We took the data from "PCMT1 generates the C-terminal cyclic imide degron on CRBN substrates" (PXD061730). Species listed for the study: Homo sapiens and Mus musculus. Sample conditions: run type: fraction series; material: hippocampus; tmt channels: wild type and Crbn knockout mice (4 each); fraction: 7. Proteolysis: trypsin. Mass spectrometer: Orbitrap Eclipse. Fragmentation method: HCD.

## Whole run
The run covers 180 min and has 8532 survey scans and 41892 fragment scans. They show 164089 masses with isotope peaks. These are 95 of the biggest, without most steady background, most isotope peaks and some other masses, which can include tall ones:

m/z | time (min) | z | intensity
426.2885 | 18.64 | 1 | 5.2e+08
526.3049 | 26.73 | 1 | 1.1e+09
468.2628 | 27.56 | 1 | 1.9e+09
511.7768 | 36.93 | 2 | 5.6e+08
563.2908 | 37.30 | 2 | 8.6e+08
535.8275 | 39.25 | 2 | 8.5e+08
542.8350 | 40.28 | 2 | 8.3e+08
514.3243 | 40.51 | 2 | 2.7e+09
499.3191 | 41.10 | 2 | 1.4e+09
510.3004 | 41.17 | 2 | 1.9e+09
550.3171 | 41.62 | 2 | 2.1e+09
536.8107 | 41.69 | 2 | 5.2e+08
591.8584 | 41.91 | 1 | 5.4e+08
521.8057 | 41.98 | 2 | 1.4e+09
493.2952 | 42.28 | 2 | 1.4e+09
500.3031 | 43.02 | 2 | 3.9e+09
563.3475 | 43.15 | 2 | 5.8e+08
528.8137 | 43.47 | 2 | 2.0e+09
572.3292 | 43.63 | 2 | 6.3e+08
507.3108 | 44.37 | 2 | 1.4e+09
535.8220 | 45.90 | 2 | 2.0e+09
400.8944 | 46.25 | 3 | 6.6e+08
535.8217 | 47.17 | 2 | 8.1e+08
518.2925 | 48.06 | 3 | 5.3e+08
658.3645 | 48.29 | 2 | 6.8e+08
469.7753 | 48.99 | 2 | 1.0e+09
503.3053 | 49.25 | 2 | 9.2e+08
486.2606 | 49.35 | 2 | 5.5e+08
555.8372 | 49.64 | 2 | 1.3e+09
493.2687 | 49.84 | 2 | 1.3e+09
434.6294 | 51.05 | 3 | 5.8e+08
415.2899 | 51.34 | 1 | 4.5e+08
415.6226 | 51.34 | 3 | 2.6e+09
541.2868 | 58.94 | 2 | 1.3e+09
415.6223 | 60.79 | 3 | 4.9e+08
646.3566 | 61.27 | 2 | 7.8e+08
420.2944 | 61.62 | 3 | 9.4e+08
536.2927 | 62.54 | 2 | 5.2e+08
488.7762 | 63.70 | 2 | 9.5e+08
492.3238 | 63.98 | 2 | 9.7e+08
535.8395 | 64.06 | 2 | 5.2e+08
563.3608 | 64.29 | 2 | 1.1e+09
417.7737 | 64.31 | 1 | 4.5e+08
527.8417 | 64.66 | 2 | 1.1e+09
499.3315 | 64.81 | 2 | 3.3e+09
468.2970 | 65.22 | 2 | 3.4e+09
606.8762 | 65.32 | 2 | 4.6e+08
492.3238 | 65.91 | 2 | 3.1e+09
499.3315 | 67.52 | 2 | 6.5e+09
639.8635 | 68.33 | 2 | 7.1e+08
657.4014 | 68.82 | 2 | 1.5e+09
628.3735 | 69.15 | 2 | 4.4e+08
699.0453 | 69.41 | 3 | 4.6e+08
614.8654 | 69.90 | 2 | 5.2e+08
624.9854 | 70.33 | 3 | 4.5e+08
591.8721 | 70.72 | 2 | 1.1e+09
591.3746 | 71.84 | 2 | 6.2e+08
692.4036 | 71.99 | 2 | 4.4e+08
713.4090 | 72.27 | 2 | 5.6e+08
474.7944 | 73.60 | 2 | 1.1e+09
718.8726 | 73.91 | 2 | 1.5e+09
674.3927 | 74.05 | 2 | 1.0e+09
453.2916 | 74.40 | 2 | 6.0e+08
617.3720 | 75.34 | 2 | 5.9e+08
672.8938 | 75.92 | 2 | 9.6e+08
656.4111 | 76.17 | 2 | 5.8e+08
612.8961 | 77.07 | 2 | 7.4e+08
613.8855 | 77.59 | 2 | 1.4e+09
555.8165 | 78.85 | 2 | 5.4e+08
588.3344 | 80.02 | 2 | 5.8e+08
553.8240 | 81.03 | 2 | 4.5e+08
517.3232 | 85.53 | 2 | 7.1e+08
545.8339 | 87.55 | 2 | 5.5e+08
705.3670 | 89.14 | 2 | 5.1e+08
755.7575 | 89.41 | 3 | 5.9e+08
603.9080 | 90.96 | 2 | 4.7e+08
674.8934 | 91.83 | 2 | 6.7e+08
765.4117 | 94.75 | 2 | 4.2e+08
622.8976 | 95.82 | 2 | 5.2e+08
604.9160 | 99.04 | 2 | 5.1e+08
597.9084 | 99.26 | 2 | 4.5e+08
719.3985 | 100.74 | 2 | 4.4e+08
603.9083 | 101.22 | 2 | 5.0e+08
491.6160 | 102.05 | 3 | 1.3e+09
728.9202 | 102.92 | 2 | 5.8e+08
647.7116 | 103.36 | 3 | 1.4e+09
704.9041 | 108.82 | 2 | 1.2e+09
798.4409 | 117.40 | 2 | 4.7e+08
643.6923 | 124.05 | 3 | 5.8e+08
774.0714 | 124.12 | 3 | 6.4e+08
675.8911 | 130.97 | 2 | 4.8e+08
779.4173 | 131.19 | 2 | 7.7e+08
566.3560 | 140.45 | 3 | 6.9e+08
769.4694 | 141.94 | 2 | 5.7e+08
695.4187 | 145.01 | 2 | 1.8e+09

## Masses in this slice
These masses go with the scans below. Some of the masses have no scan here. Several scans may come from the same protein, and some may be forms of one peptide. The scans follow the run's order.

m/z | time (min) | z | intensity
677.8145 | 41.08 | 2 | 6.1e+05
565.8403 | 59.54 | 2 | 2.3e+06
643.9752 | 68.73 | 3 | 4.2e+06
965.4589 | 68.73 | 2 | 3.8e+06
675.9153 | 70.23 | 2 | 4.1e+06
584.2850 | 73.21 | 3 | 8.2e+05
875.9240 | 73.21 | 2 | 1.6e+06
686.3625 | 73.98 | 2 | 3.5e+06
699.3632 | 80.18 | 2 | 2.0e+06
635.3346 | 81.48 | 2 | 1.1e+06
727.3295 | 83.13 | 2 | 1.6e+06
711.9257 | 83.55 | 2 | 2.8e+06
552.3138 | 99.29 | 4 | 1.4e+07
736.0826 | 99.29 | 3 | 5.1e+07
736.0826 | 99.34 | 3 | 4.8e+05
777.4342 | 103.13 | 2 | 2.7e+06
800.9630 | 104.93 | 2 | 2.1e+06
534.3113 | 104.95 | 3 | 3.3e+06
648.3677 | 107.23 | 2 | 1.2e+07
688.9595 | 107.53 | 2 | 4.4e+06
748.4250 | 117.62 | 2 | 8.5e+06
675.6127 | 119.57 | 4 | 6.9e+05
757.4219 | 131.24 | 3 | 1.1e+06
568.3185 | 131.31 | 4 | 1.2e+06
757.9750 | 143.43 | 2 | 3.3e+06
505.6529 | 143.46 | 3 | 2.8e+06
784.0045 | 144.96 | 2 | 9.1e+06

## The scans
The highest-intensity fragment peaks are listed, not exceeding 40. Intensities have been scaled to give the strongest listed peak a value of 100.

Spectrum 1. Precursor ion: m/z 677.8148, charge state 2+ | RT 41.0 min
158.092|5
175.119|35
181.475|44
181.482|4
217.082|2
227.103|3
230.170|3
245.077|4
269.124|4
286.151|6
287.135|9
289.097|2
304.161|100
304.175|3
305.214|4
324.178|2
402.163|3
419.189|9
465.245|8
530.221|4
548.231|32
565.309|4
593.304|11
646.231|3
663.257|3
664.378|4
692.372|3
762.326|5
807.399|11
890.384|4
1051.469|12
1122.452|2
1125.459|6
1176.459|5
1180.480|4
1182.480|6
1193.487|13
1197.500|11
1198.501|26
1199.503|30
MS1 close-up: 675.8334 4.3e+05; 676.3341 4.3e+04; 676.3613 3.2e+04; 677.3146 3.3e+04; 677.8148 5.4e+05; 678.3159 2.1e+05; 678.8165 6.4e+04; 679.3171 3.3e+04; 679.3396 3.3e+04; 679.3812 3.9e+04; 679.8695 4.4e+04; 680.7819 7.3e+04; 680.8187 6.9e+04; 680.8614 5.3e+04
Peak identities:
- y1-17, 158.09
- y1, 175.12
- DE-28 internal, 217.08
- DE internal, 245.08
- y2-18, 286.15
- y2-17, 287.14
- y2, 304.16
- tag ion, 305.21
- y3-17, 402.16
- y3, 419.19
- b1, 465.25
- y4-18, 530.22
- y4, 548.23
- a2, 565.31
- b2, 593.30
- y5-17, 646.23
- y5, 663.26
- a3, 664.38
- b3, 692.37
- y6, 762.33
- b4, 807.40
- y7, 890.38
- b6, 1051.47
Top candidate: [TMTpro]-C[Carbamidomethyl]QVDEN[Deamidated]ER
Chance of being right: 0.99
From: Sodium/potassium/calcium exchanger 2 (Slc24a2, Q8BUN9)

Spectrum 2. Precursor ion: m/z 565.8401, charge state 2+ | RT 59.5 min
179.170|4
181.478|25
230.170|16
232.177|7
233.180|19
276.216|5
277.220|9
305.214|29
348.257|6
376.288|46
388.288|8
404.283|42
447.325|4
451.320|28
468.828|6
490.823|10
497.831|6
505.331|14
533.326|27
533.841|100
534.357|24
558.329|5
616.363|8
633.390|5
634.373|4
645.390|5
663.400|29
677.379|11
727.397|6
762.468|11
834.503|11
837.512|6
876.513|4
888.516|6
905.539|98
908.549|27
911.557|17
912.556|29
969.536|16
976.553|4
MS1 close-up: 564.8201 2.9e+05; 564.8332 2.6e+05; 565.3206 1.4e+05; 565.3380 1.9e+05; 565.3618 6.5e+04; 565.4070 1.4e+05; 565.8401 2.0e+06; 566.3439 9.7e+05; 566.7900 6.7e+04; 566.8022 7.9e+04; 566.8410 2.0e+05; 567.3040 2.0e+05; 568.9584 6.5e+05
Peak identities: none
Top candidate: unidentified

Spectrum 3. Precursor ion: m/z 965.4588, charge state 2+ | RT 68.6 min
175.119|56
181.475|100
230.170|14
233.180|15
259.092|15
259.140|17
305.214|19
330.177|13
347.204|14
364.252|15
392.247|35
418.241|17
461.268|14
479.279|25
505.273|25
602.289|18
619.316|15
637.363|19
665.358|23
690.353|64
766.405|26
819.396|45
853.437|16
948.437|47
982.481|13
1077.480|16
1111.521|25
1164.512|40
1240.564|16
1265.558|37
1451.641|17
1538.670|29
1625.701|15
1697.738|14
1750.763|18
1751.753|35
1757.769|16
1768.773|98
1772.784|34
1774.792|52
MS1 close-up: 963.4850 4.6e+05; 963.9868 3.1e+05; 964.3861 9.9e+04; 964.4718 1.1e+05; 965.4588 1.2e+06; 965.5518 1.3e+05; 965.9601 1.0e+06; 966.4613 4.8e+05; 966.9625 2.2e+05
Peak identities:
- y1, 175.12
- EE internal, 259.09
- y2-17, 259.14
- tag ion, 305.21
- y3-17, 330.18
- y3, 347.20
- a1, 364.25
- b1, 392.25
- y4, 418.24
- b2-18, 461.27
- b2, 479.28
- y5, 505.27
- y6-17, 602.29
- y6, 619.32
- a3, 637.36
- b3, 665.36
- y7, 690.35
- b4, 766.41
- y8, 819.40
- b5, 853.44
- y9, 948.44
- b6, 982.48
- y10, 1077.48
- b7, 1111.52
- y11, 1164.51
- b8, 1240.56
- y12, 1265.56
- y13, 1451.64
- y14, 1538.67
Top candidate: [TMTpro]-SSWTSEEEANSAATR
Chance of being right: 0.99
From: Huntingtin (Htt, P42859)

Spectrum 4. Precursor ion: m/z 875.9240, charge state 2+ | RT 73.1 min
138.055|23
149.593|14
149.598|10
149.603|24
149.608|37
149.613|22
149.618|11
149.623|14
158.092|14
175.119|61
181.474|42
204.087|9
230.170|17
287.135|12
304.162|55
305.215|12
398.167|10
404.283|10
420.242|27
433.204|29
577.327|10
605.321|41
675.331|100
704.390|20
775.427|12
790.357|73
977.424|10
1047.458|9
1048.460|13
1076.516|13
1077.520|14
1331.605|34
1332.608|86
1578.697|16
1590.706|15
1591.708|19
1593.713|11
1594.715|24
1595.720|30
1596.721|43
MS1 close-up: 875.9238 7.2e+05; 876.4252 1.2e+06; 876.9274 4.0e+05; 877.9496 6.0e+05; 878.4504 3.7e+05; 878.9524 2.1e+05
Peak identities:
- y1-17, 158.09
- y1, 175.12
- y2-17, 287.14
- y2, 304.16
- tag ion, 305.22
- b1, 420.24
- y3, 433.20
- a3, 577.33
- b3, 605.32
- y5, 675.33
- b4, 704.39
- b5, 775.43
- y6, 790.36
- y9, 1047.46
- b8, 1076.52
- b8 M+1, 1077.52
- y12, 1331.61
Top candidate: [TMTpro]-DGQVAADDLEEER
Chance of being right: 0.99
From: Microtubule-associated protein 9 (Map9, Q3TRR0)

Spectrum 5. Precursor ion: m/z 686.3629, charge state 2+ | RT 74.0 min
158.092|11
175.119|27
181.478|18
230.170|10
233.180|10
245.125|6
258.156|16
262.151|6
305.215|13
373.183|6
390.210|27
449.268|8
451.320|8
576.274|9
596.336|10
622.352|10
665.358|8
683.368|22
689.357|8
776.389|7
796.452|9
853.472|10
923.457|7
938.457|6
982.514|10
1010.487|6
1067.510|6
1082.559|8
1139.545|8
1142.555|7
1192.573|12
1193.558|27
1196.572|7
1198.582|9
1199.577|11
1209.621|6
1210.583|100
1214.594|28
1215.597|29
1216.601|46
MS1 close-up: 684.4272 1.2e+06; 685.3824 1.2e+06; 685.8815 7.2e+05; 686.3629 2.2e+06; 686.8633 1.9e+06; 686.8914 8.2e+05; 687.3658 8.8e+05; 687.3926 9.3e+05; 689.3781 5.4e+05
Peak identities:
- y1-17, 158.09
- y1, 175.12
- y2-17, 245.13
- y2, 262.15
- tag ion, 305.22
- y3-17, 373.18
- y3, 390.21
- b2, 449.27
- y5, 576.27
- b3, 596.34
- b4-18, 665.36
- b4, 683.37
- y6, 689.36
- y7, 776.39
- b5, 796.45
- b6, 853.47
- y8, 923.46
- b7, 982.51
- y9, 1010.49
Top candidate: [TMTpro]-GSFSLGEQSR
Chance of being right: 0.99
From: DDB1- and CUL4-associated factor 11 (Dcaf11, Q91VU6)

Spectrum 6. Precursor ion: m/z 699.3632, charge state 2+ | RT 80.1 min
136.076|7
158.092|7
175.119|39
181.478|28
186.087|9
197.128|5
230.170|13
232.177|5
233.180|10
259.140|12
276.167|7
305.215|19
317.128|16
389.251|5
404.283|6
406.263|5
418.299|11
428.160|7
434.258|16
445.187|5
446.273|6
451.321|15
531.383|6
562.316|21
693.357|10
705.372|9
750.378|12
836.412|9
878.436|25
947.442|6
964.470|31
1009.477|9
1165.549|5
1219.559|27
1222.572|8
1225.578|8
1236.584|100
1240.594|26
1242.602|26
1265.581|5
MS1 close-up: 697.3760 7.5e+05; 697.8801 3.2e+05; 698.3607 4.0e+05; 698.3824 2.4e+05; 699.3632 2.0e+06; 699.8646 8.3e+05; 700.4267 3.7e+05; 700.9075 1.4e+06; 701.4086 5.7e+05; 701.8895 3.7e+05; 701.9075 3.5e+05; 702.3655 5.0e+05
Peak identities:
- y1-17, 158.09
- y1, 175.12
- y2-17, 259.14
- y2, 276.17
- tag ion, 305.22
- QMG internal, 317.13
- y3, 389.25
- a1, 406.26
- b1, 434.26
- QMGQ internal, 445.19
- b2, 562.32
- b3, 693.36
- y6, 705.37
- b4, 750.38
- y7, 836.41
- b5, 878.44
- y8-17, 947.44
- y8, 964.47
- b6, 1009.48
Top candidate: [TMTpro]-EQMGQMLTR
Chance of being right: 0.99
From: Transcriptional regulator QRICH1 (Qrich1, Q3UA37)

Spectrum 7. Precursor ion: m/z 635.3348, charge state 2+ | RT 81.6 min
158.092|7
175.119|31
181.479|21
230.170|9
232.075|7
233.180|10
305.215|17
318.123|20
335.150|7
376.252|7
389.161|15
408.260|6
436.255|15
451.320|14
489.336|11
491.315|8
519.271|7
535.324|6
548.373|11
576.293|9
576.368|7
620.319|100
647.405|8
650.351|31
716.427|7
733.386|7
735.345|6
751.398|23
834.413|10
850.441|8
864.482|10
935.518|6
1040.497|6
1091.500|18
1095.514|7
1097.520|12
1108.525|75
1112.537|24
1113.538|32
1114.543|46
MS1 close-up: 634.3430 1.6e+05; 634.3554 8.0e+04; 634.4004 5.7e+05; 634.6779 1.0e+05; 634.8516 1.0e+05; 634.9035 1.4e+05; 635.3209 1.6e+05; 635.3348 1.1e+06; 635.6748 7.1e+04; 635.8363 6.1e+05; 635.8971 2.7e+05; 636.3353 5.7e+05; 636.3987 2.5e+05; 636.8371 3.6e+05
Peak identities:
- y1-17, 158.09
- y1, 175.12
- AC[Carbamidomethyl] internal, 232.08
- tag ion, 305.22
- y2-17, 318.12
- y2, 335.15
- y3-17, 389.16
- a1, 408.26
- b1, 436.26
- y4, 519.27
- b2, 535.32
- y5, 620.32
- b3, 650.35
- b4-18, 733.39
- y6, 735.35
- b4, 751.40
- y7, 834.41
- b5, 864.48
- b6, 935.52
Top candidate: [TMTpro]-MVDTLAC[Carbamidomethyl]R
Chance of being right: 0.99
From: Huntingtin (Htt, P42859)

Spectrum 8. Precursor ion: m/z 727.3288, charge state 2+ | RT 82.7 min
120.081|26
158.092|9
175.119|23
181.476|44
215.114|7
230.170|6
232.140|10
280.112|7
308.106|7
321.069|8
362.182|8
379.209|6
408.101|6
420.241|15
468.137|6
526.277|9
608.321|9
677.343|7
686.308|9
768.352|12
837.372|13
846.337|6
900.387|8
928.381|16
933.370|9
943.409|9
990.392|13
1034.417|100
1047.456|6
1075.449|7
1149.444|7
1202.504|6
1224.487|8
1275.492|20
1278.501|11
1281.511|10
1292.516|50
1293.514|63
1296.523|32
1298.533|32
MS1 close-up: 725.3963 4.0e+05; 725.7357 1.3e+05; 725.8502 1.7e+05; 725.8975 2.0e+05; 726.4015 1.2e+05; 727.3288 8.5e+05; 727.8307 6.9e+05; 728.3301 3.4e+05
Peak identities:
- immonium F, 120.08
- y1-17, 158.09
- y1, 175.12
- y2-17, 215.11
- y2, 232.14
- C[Carbamidomethyl]F-28 internal, 280.11
- C[Carbamidomethyl]F internal, 308.11
- C[Carbamidomethyl]C[Carbamidomethyl] internal, 321.07
- y3-17, 362.18
- y3, 379.21
- SC[Carbamidomethyl]C[Carbamidomethyl] internal, 408.10
- b1, 420.24
- C[Carbamidomethyl]C[Carbamidomethyl]F internal, 468.14
- y4, 526.28
- b3, 608.32
- y5, 686.31
- b4, 768.35
- y6, 846.34
- a5, 900.39
- b5, 928.38
- y7, 933.37
- y8, 1034.42
- a6, 1047.46
- b6, 1075.45
Top candidate: [TMTpro]-DTSC[Carbamidomethyl]C[Carbamidomethyl]FFGR
Chance of being right: 0.99
From: Solute carrier family 4 (anion exchanger), member 1, adaptor protein (Slc4a1ap, E9PX68)

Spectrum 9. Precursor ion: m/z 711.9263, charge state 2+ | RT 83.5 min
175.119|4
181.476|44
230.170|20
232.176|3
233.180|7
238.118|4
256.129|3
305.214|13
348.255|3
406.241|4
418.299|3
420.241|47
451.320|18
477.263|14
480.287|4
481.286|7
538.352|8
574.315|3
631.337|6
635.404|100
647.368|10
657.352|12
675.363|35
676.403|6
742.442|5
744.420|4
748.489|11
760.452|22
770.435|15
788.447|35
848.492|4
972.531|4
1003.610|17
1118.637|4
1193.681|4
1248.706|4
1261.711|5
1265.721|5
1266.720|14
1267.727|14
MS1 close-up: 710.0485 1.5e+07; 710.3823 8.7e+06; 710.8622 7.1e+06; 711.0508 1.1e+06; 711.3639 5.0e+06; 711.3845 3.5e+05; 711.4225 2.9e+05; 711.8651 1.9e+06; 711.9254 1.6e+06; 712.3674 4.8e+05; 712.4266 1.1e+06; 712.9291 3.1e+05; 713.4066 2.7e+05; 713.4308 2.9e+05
Peak identities:
- GPT-18 internal, 238.12
- GPT internal, 256.13
- tag ion, 305.21
- b1, 420.24
- y1, 451.32
- b2, 477.26
- y2, 538.35
- b3, 574.32
- y3, 635.40
- a4, 647.37
- b4-18, 657.35
- b4, 675.36
- y4, 748.49
- a5, 760.45
- b5-18, 770.44
- b5, 788.45
- b7, 972.53
- y7, 1003.61
Top candidate: [TMTpro]-DGPTLPSK[TMTpro]
Chance of being right: 0.99
From: Sodium/potassium/calcium exchanger 2 (Slc24a2, Q8BUN9)

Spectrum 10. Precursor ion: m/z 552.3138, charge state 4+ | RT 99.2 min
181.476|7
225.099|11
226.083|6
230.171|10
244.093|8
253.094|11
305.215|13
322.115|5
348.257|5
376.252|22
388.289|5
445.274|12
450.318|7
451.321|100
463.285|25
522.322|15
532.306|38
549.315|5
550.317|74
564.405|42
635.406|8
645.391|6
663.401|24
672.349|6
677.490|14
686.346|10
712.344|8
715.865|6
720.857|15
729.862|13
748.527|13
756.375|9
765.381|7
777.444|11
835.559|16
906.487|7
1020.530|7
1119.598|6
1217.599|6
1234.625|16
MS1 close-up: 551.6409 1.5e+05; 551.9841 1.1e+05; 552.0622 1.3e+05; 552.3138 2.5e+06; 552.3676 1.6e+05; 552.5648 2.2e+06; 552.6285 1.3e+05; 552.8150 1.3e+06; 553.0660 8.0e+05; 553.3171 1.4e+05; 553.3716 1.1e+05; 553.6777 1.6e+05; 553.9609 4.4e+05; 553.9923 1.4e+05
Peak identities:
- HS internal, 225.10
- NE-18 internal, 226.08
- NE internal, 244.09
- DH internal, 253.09
- tag ion, 305.22
- a1, 348.26
- b1, 376.25
- b2-18, 445.27
- y1, 451.32
- b2, 463.29
- a3, 522.32
- b3-18, 532.31
- b3, 550.32
- y2, 564.41
- a4, 635.41
- b4-18, 645.39
- b4, 663.40
- y3, 677.49
- b10^2+, 686.35
- b11-18^2+, 720.86
- b11^2+, 729.86
- y4, 748.53
- b12-18^2+, 756.38
- b12^2+, 765.38
- b5, 777.44
- y5, 835.56
- b6, 906.49
- b7, 1020.53
- b8, 1119.60
- b9-17, 1217.60
- b9, 1234.63
Top candidate: [TMTpro]-ASSLNENVDHSALLK[TMTpro]
Chance of being right: 0.99
From: Neurabin-2 (Ppp1r9b, Q6R891)

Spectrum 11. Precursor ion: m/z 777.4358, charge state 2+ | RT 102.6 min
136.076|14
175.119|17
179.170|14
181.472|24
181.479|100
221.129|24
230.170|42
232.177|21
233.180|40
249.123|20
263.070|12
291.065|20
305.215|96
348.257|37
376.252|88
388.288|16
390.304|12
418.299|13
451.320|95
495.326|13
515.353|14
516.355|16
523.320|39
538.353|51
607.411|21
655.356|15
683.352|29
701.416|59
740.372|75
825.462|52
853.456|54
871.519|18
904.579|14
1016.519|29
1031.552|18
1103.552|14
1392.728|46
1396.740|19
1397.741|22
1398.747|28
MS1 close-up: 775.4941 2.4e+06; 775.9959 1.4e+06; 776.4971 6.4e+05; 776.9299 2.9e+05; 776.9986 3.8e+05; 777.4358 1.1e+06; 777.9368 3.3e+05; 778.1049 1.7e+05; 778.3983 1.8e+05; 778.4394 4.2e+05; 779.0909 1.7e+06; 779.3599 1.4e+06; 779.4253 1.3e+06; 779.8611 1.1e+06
Peak identities:
- immonium Y, 136.08
- tag ion, 305.22
- a1, 348.26
- b1, 376.25
- y1, 451.32
- a2, 495.33
- b2, 523.32
- y2, 538.35
- a3, 655.36
- b3, 683.35
- y3, 701.42
- b4, 740.37
- a5, 825.46
- b5, 853.46
- y5, 871.52
- b6, 1016.52
- y6, 1031.55
- b7, 1103.55
Top candidate: [TMTpro]-AFC[Carbamidomethyl]GIYSK[TMTpro]
Chance of being right: 0.99
From: DDB1- and CUL4-associated factor 11 (Dcaf11, Q91VU6)

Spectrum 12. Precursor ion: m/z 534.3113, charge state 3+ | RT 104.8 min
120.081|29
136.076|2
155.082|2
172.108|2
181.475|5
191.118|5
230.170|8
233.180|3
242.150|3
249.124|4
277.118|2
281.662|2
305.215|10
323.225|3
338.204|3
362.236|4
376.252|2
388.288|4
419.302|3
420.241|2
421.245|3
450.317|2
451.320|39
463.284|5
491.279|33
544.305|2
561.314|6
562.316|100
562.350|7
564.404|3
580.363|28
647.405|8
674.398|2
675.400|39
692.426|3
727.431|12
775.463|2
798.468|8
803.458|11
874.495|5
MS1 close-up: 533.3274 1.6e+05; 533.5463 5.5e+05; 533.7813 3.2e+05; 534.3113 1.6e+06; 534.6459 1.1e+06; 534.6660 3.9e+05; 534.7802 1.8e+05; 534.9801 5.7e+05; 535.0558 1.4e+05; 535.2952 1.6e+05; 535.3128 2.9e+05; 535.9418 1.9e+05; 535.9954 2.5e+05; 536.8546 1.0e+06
Peak identities:
- immonium F, 120.08
- LQ internal, 242.15
- FE-28 internal, 249.12
- FE internal, 277.12
- tag ion, 305.22
- b1, 362.24
- y1, 451.32
- a2, 463.28
- b2, 491.28
- b3-18, 544.31
- b3, 562.32
- y2-18, 562.35
- y2, 580.36
- a4, 647.41
- b4, 675.40
- y3, 727.43
- a5, 775.46
- y4, 798.47
- b5, 803.46
- b6, 874.50
Top candidate: [TMTpro]-GEALQAFEK[TMTpro]
Chance of being right: 0.99
From: Microtubule-associated protein 9 (Map9, Q3TRR0)

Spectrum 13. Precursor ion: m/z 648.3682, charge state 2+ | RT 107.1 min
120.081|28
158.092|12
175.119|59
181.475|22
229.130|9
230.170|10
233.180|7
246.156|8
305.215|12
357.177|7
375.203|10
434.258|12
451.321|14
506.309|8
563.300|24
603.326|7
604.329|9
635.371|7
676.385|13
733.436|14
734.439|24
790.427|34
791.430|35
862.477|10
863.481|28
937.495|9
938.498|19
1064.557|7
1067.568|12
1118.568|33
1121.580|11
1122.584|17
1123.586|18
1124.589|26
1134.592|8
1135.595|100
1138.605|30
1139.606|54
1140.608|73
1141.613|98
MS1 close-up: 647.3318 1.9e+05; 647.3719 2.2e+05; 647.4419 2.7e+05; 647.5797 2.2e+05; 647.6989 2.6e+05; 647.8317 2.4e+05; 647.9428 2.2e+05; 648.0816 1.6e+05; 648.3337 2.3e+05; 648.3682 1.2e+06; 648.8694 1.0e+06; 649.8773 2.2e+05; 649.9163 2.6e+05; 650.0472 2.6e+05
Peak identities:
- immonium F, 120.08
- y1-17, 158.09
- y1, 175.12
- y2-17, 229.13
- y2, 246.16
- tag ion, 305.22
- ELN internal, 357.18
- LNF internal, 375.20
- b1, 434.26
- y4, 506.31
- b2, 563.30
- y5-17, 603.33
- b3, 676.39
- y6, 733.44
- b4, 790.43
- y7, 862.48
- b5, 937.50
Top candidate: [TMTpro]-EELNFLAR
Chance of being right: 0.99
From: Protein OSCP1 (Oscp1, Q8BHW2)

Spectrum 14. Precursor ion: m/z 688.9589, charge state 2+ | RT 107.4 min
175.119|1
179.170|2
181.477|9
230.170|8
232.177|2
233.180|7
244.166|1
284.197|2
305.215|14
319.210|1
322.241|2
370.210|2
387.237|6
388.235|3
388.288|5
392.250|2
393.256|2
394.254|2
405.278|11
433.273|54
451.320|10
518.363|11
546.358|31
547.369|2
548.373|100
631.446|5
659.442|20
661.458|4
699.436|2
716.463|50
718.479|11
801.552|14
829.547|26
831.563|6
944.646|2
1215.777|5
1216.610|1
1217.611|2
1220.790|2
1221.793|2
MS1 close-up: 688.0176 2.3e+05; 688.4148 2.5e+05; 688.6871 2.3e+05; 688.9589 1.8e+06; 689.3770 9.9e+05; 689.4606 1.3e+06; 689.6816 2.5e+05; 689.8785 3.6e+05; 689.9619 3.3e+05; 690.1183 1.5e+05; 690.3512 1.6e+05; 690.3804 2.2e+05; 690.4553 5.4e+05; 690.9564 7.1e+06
Peak identities:
- IIG internal, 284.20
- tag ion, 305.22
- a1, 405.28
- b1, 433.27
- y1, 451.32
- a2, 518.36
- b2, 546.36
- y2, 548.37
- a3, 631.45
- b3, 659.44
- y3, 661.46
- b4-17, 699.44
- b4, 716.46
- y4, 718.48
- a5, 801.55
- b5, 829.55
- y5, 831.56
- y6, 944.65
Top candidate: [TMTpro]-QIIGIPK[TMTpro]
Chance of being right: 0.95
From: Huntingtin (Htt, P42859) (or a close relative)

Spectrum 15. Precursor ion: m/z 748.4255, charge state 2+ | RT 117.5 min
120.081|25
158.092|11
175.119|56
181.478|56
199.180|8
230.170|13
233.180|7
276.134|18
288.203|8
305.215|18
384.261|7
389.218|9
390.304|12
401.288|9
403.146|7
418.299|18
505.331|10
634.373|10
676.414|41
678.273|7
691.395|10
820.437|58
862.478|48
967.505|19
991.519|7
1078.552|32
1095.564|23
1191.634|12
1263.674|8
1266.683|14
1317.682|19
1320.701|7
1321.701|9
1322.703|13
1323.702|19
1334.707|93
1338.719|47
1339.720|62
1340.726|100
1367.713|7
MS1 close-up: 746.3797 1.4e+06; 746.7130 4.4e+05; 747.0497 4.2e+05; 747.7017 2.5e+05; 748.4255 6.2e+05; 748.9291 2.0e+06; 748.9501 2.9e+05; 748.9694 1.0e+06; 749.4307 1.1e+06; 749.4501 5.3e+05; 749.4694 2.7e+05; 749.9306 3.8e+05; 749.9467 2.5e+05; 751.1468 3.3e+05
Peak identities:
- immonium F, 120.08
- y1-17, 158.09
- y1, 175.12
- FQ internal, 276.13
- y2, 288.20
- tag ion, 305.22
- y3-17, 384.26
- FQL internal, 389.22
- a1, 390.30
- y3, 401.29
- SEGE internal, 403.15
- b1, 418.30
- b2, 505.33
- b3, 634.37
- y5, 676.41
- b4, 691.40
- b5, 820.44
- y7, 862.48
- b6, 967.51
- y8, 991.52
- y9, 1078.55
- b7, 1095.56
Top candidate: [TMTpro]-LSEGEFQLIR
Chance of being right: 0.99
From: Protein OSCP1 (Oscp1, Q8BHW2)

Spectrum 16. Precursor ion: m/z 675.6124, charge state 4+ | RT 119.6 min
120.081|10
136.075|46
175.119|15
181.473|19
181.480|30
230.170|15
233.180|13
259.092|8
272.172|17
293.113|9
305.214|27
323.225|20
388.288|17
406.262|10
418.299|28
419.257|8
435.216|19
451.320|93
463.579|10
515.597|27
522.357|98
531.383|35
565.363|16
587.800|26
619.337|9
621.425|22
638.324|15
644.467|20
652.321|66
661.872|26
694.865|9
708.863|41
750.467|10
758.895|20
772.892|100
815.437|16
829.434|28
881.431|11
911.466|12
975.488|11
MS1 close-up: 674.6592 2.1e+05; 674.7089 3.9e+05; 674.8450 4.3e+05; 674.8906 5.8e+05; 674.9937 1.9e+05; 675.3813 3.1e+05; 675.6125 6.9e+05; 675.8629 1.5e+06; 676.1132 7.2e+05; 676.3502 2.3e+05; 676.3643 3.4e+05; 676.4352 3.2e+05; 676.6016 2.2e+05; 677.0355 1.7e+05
Peak identities:
- immonium F, 120.08
- immonium Y, 136.08
- EE internal, 259.09
- YE internal, 293.11
- tag ion, 305.21
- b1, 419.26
- b8^3+, 435.22
- y1, 451.32
- b10^3+, 515.60
- y2, 522.36
- b7^2+, 587.80
- b3, 619.34
- y3, 621.43
- b8^2+, 652.32
- b9^2+, 708.86
- y4, 750.47
- b10^2+, 772.89
- b11^2+, 829.43
- b5, 881.43
- b13^2+, 975.49
Top candidate: [TMTpro]-NAEFDRHEIQIYEEVAK[TMTpro]
Chance of being right: 0.99
From: Protein PALS2 (Pals2, Q9JLB0)

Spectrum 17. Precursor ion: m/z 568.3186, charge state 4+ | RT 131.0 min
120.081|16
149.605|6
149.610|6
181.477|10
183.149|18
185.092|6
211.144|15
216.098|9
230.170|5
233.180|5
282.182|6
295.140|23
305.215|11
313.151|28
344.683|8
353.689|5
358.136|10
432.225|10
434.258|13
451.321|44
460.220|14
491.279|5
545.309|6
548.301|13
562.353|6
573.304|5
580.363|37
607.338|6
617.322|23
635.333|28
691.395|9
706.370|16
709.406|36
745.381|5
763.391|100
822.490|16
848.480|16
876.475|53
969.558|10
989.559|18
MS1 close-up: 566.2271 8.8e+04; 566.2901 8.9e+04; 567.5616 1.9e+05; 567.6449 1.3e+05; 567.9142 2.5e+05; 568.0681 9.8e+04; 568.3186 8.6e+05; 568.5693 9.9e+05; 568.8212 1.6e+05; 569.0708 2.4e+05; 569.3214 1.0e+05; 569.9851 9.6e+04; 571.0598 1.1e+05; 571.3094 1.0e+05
Peak identities:
- immonium F, 120.08
- IP-28 internal, 183.15
- PS internal, 185.09
- IP internal, 211.14
- SQ internal, 216.10
- PSQ-18 internal, 295.14
- tag ion, 305.22
- PSQ internal, 313.15
- b1, 434.26
- y1, 451.32
- PSQF internal, 460.22
- b2, 491.28
- b3, 548.30
- y2-18, 562.35
- PSQFL internal, 573.30
- y2, 580.36
- a4, 607.34
- b4-18, 617.32
- b4, 635.33
- y3-18, 691.40
- b5, 706.37
- y3, 709.41
- b6-18, 745.38
- b6, 763.39
- y4, 822.49
- a7, 848.48
- b7, 876.48
- y5, 969.56
- b8, 989.56
Top candidate: [TMTpro]-EGGSAGLIPSQFLEEK[TMTpro]
Chance of being right: 0.99
From: Protein PALS2 (Pals2, Q9JLB0)

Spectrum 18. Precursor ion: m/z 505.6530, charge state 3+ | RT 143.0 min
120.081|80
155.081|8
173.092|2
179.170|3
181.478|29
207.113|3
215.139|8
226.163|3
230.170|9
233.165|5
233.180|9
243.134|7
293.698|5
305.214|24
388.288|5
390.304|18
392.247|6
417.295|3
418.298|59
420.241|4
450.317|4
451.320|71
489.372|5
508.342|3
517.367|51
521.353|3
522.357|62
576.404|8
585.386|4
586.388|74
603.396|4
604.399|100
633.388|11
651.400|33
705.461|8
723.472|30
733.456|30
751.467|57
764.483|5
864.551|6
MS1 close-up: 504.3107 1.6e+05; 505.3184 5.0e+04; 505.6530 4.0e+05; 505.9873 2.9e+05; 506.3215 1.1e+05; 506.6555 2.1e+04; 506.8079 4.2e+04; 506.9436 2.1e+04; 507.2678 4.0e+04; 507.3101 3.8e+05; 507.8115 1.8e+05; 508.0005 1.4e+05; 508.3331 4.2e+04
Peak identities:
- immonium F, 120.08
- LE-28 internal, 215.14
- y1^2+, 226.16
- LE internal, 243.13
- tag ion, 305.21
- a1, 390.30
- b1, 418.30
- y1, 451.32
- a2, 489.37
- b2, 517.37
- y2, 522.36
- a3, 576.40
- b3-18, 586.39
- b3, 604.40
- y3-18, 633.39
- y3, 651.40
- a4, 723.47
- b4-18, 733.46
- b4, 751.47
- y4, 764.48
- b5, 864.55
Top candidate: [TMTpro]-LVSFLEAK[TMTpro]
Chance of being right: 0.99
From: Huntingtin (Htt, P42859)

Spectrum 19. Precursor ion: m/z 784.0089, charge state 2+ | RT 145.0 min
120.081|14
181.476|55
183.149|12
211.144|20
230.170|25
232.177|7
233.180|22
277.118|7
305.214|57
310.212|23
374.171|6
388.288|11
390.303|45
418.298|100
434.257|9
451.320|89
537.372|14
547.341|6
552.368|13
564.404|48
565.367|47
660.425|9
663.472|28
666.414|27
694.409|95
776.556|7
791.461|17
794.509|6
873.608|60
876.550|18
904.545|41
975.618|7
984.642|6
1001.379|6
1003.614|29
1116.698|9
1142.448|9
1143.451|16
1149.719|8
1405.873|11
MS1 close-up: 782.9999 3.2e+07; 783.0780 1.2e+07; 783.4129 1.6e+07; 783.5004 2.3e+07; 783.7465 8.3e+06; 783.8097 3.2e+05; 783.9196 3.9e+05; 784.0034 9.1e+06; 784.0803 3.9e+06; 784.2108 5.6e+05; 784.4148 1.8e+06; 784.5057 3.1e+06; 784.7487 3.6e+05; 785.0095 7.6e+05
Peak identities:
- immonium F, 120.08
- PL-28 internal, 183.15
- PL internal, 211.14
- FE internal, 277.12
- tag ion, 305.21
- PLV internal, 310.21
- FEP internal, 374.17
- a1, 390.30
- b1, 418.30
- y1, 451.32
- a2, 537.37
- y2, 564.40
- b2, 565.37
- y3, 663.47
- a3, 666.41
- b3, 694.41
- y4, 776.56
- b4, 791.46
- y5, 873.61
- a5, 876.55
- b5, 904.55
- a6, 975.62
- y6-18, 984.64
- b6, 1003.61
- b7, 1116.70
- y7, 1149.72
Top candidate: [TMTpro]-LFEPLVIK[TMTpro]
Chance of being right: 0.99
From: Huntingtin (Htt, P42859)

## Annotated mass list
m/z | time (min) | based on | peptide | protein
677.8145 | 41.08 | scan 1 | [TMTpro]-C[Carbamidomethyl]QVDEN[Deamidated]ER | Slc24a2
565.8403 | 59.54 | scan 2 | no label | -
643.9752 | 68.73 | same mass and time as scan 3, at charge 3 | [TMTpro]-SSWTSEEEANSAATR | Htt
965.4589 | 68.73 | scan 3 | [TMTpro]-SSWTSEEEANSAATR | Htt
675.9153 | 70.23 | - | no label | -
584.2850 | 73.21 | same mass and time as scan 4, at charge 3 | [TMTpro]-DGQVAADDLEEER | Map9
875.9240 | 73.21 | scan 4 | [TMTpro]-DGQVAADDLEEER | Map9
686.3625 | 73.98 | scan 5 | [TMTpro]-GSFSLGEQSR | Dcaf11
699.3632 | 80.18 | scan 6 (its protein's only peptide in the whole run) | [TMTpro]-EQMGQMLTR | Qrich1 (rests on one peptide)
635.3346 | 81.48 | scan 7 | [TMTpro]-MVDTLAC[Carbamidomethyl]R | Htt
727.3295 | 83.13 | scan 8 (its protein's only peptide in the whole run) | [TMTpro]-DTSC[Carbamidomethyl]C[Carbamidomethyl]FFGR | Slc4a1ap (rests on one peptide)
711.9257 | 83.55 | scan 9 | [TMTpro]-DGPTLPSK[TMTpro] | Slc24a2
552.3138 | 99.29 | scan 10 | [TMTpro]-ASSLNENVDHSALLK[TMTpro] | Ppp1r9b
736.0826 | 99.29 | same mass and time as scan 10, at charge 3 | [TMTpro]-ASSLNENVDHSALLK[TMTpro] | Ppp1r9b
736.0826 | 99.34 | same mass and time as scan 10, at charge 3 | [TMTpro]-ASSLNENVDHSALLK[TMTpro] | Ppp1r9b
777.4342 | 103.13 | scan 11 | [TMTpro]-AFC[Carbamidomethyl]GIYSK[TMTpro] | Dcaf11
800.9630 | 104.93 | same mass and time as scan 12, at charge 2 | [TMTpro]-GEALQAFEK[TMTpro] | Map9
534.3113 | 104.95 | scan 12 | [TMTpro]-GEALQAFEK[TMTpro] | Map9
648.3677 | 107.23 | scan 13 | [TMTpro]-EELNFLAR | Oscp1
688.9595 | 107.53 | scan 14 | [TMTpro]-QIIGIPK[TMTpro] | Htt (or a close relative)
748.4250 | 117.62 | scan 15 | [TMTpro]-LSEGEFQLIR | Oscp1
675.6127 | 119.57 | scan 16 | [TMTpro]-NAEFDRHEIQIYEEVAK[TMTpro] | Pals2
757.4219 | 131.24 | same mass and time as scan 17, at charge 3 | [TMTpro]-EGGSAGLIPSQFLEEK[TMTpro] | Pals2
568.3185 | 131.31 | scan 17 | [TMTpro]-EGGSAGLIPSQFLEEK[TMTpro] | Pals2
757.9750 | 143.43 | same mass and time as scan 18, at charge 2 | [TMTpro]-LVSFLEAK[TMTpro] | Htt
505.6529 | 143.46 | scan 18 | [TMTpro]-LVSFLEAK[TMTpro] | Htt
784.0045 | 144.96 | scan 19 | [TMTpro]-LFEPLVIK[TMTpro] | Htt

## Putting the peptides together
- Scans 1 and 9: 2 peptides of Sodium/potassium/calcium exchanger 2 (Slc24a2, Q8BUN9). These scans cover residues 319-326 and 395-402 of its 666 residues.
- Scans 3, 7, 14, 18 and 19: 5 peptides of Huntingtin (Htt, P42859). These scans cover residues 859-866, 1087-1101, 1404-1411, 1493-1499 and 1986-1993 of its 3119 residues. 1 of the peptides could also come from a close relative.
- Scans 4 and 12: 2 peptides of Microtubule-associated protein 9 (Map9, Q3TRR0). These scans cover residues 304-316 and 509-517 of its 646 residues.
- Scans 5 and 11: 2 peptides of DDB1- and CUL4-associated factor 11 (Dcaf11, Q91VU6). These scans cover residues 146-155 and 175-182 of its 549 residues.
- Scans 13 and 15: 2 peptides of Protein OSCP1 (Oscp1, Q8BHW2). These scans cover residues 150-159 and 284-291 of its 379 residues.
- Scans 16 and 17: 2 peptides of Protein PALS2 (Pals2, Q9JLB0). These scans cover residues 280-295 and 329-345 of its 553 residues.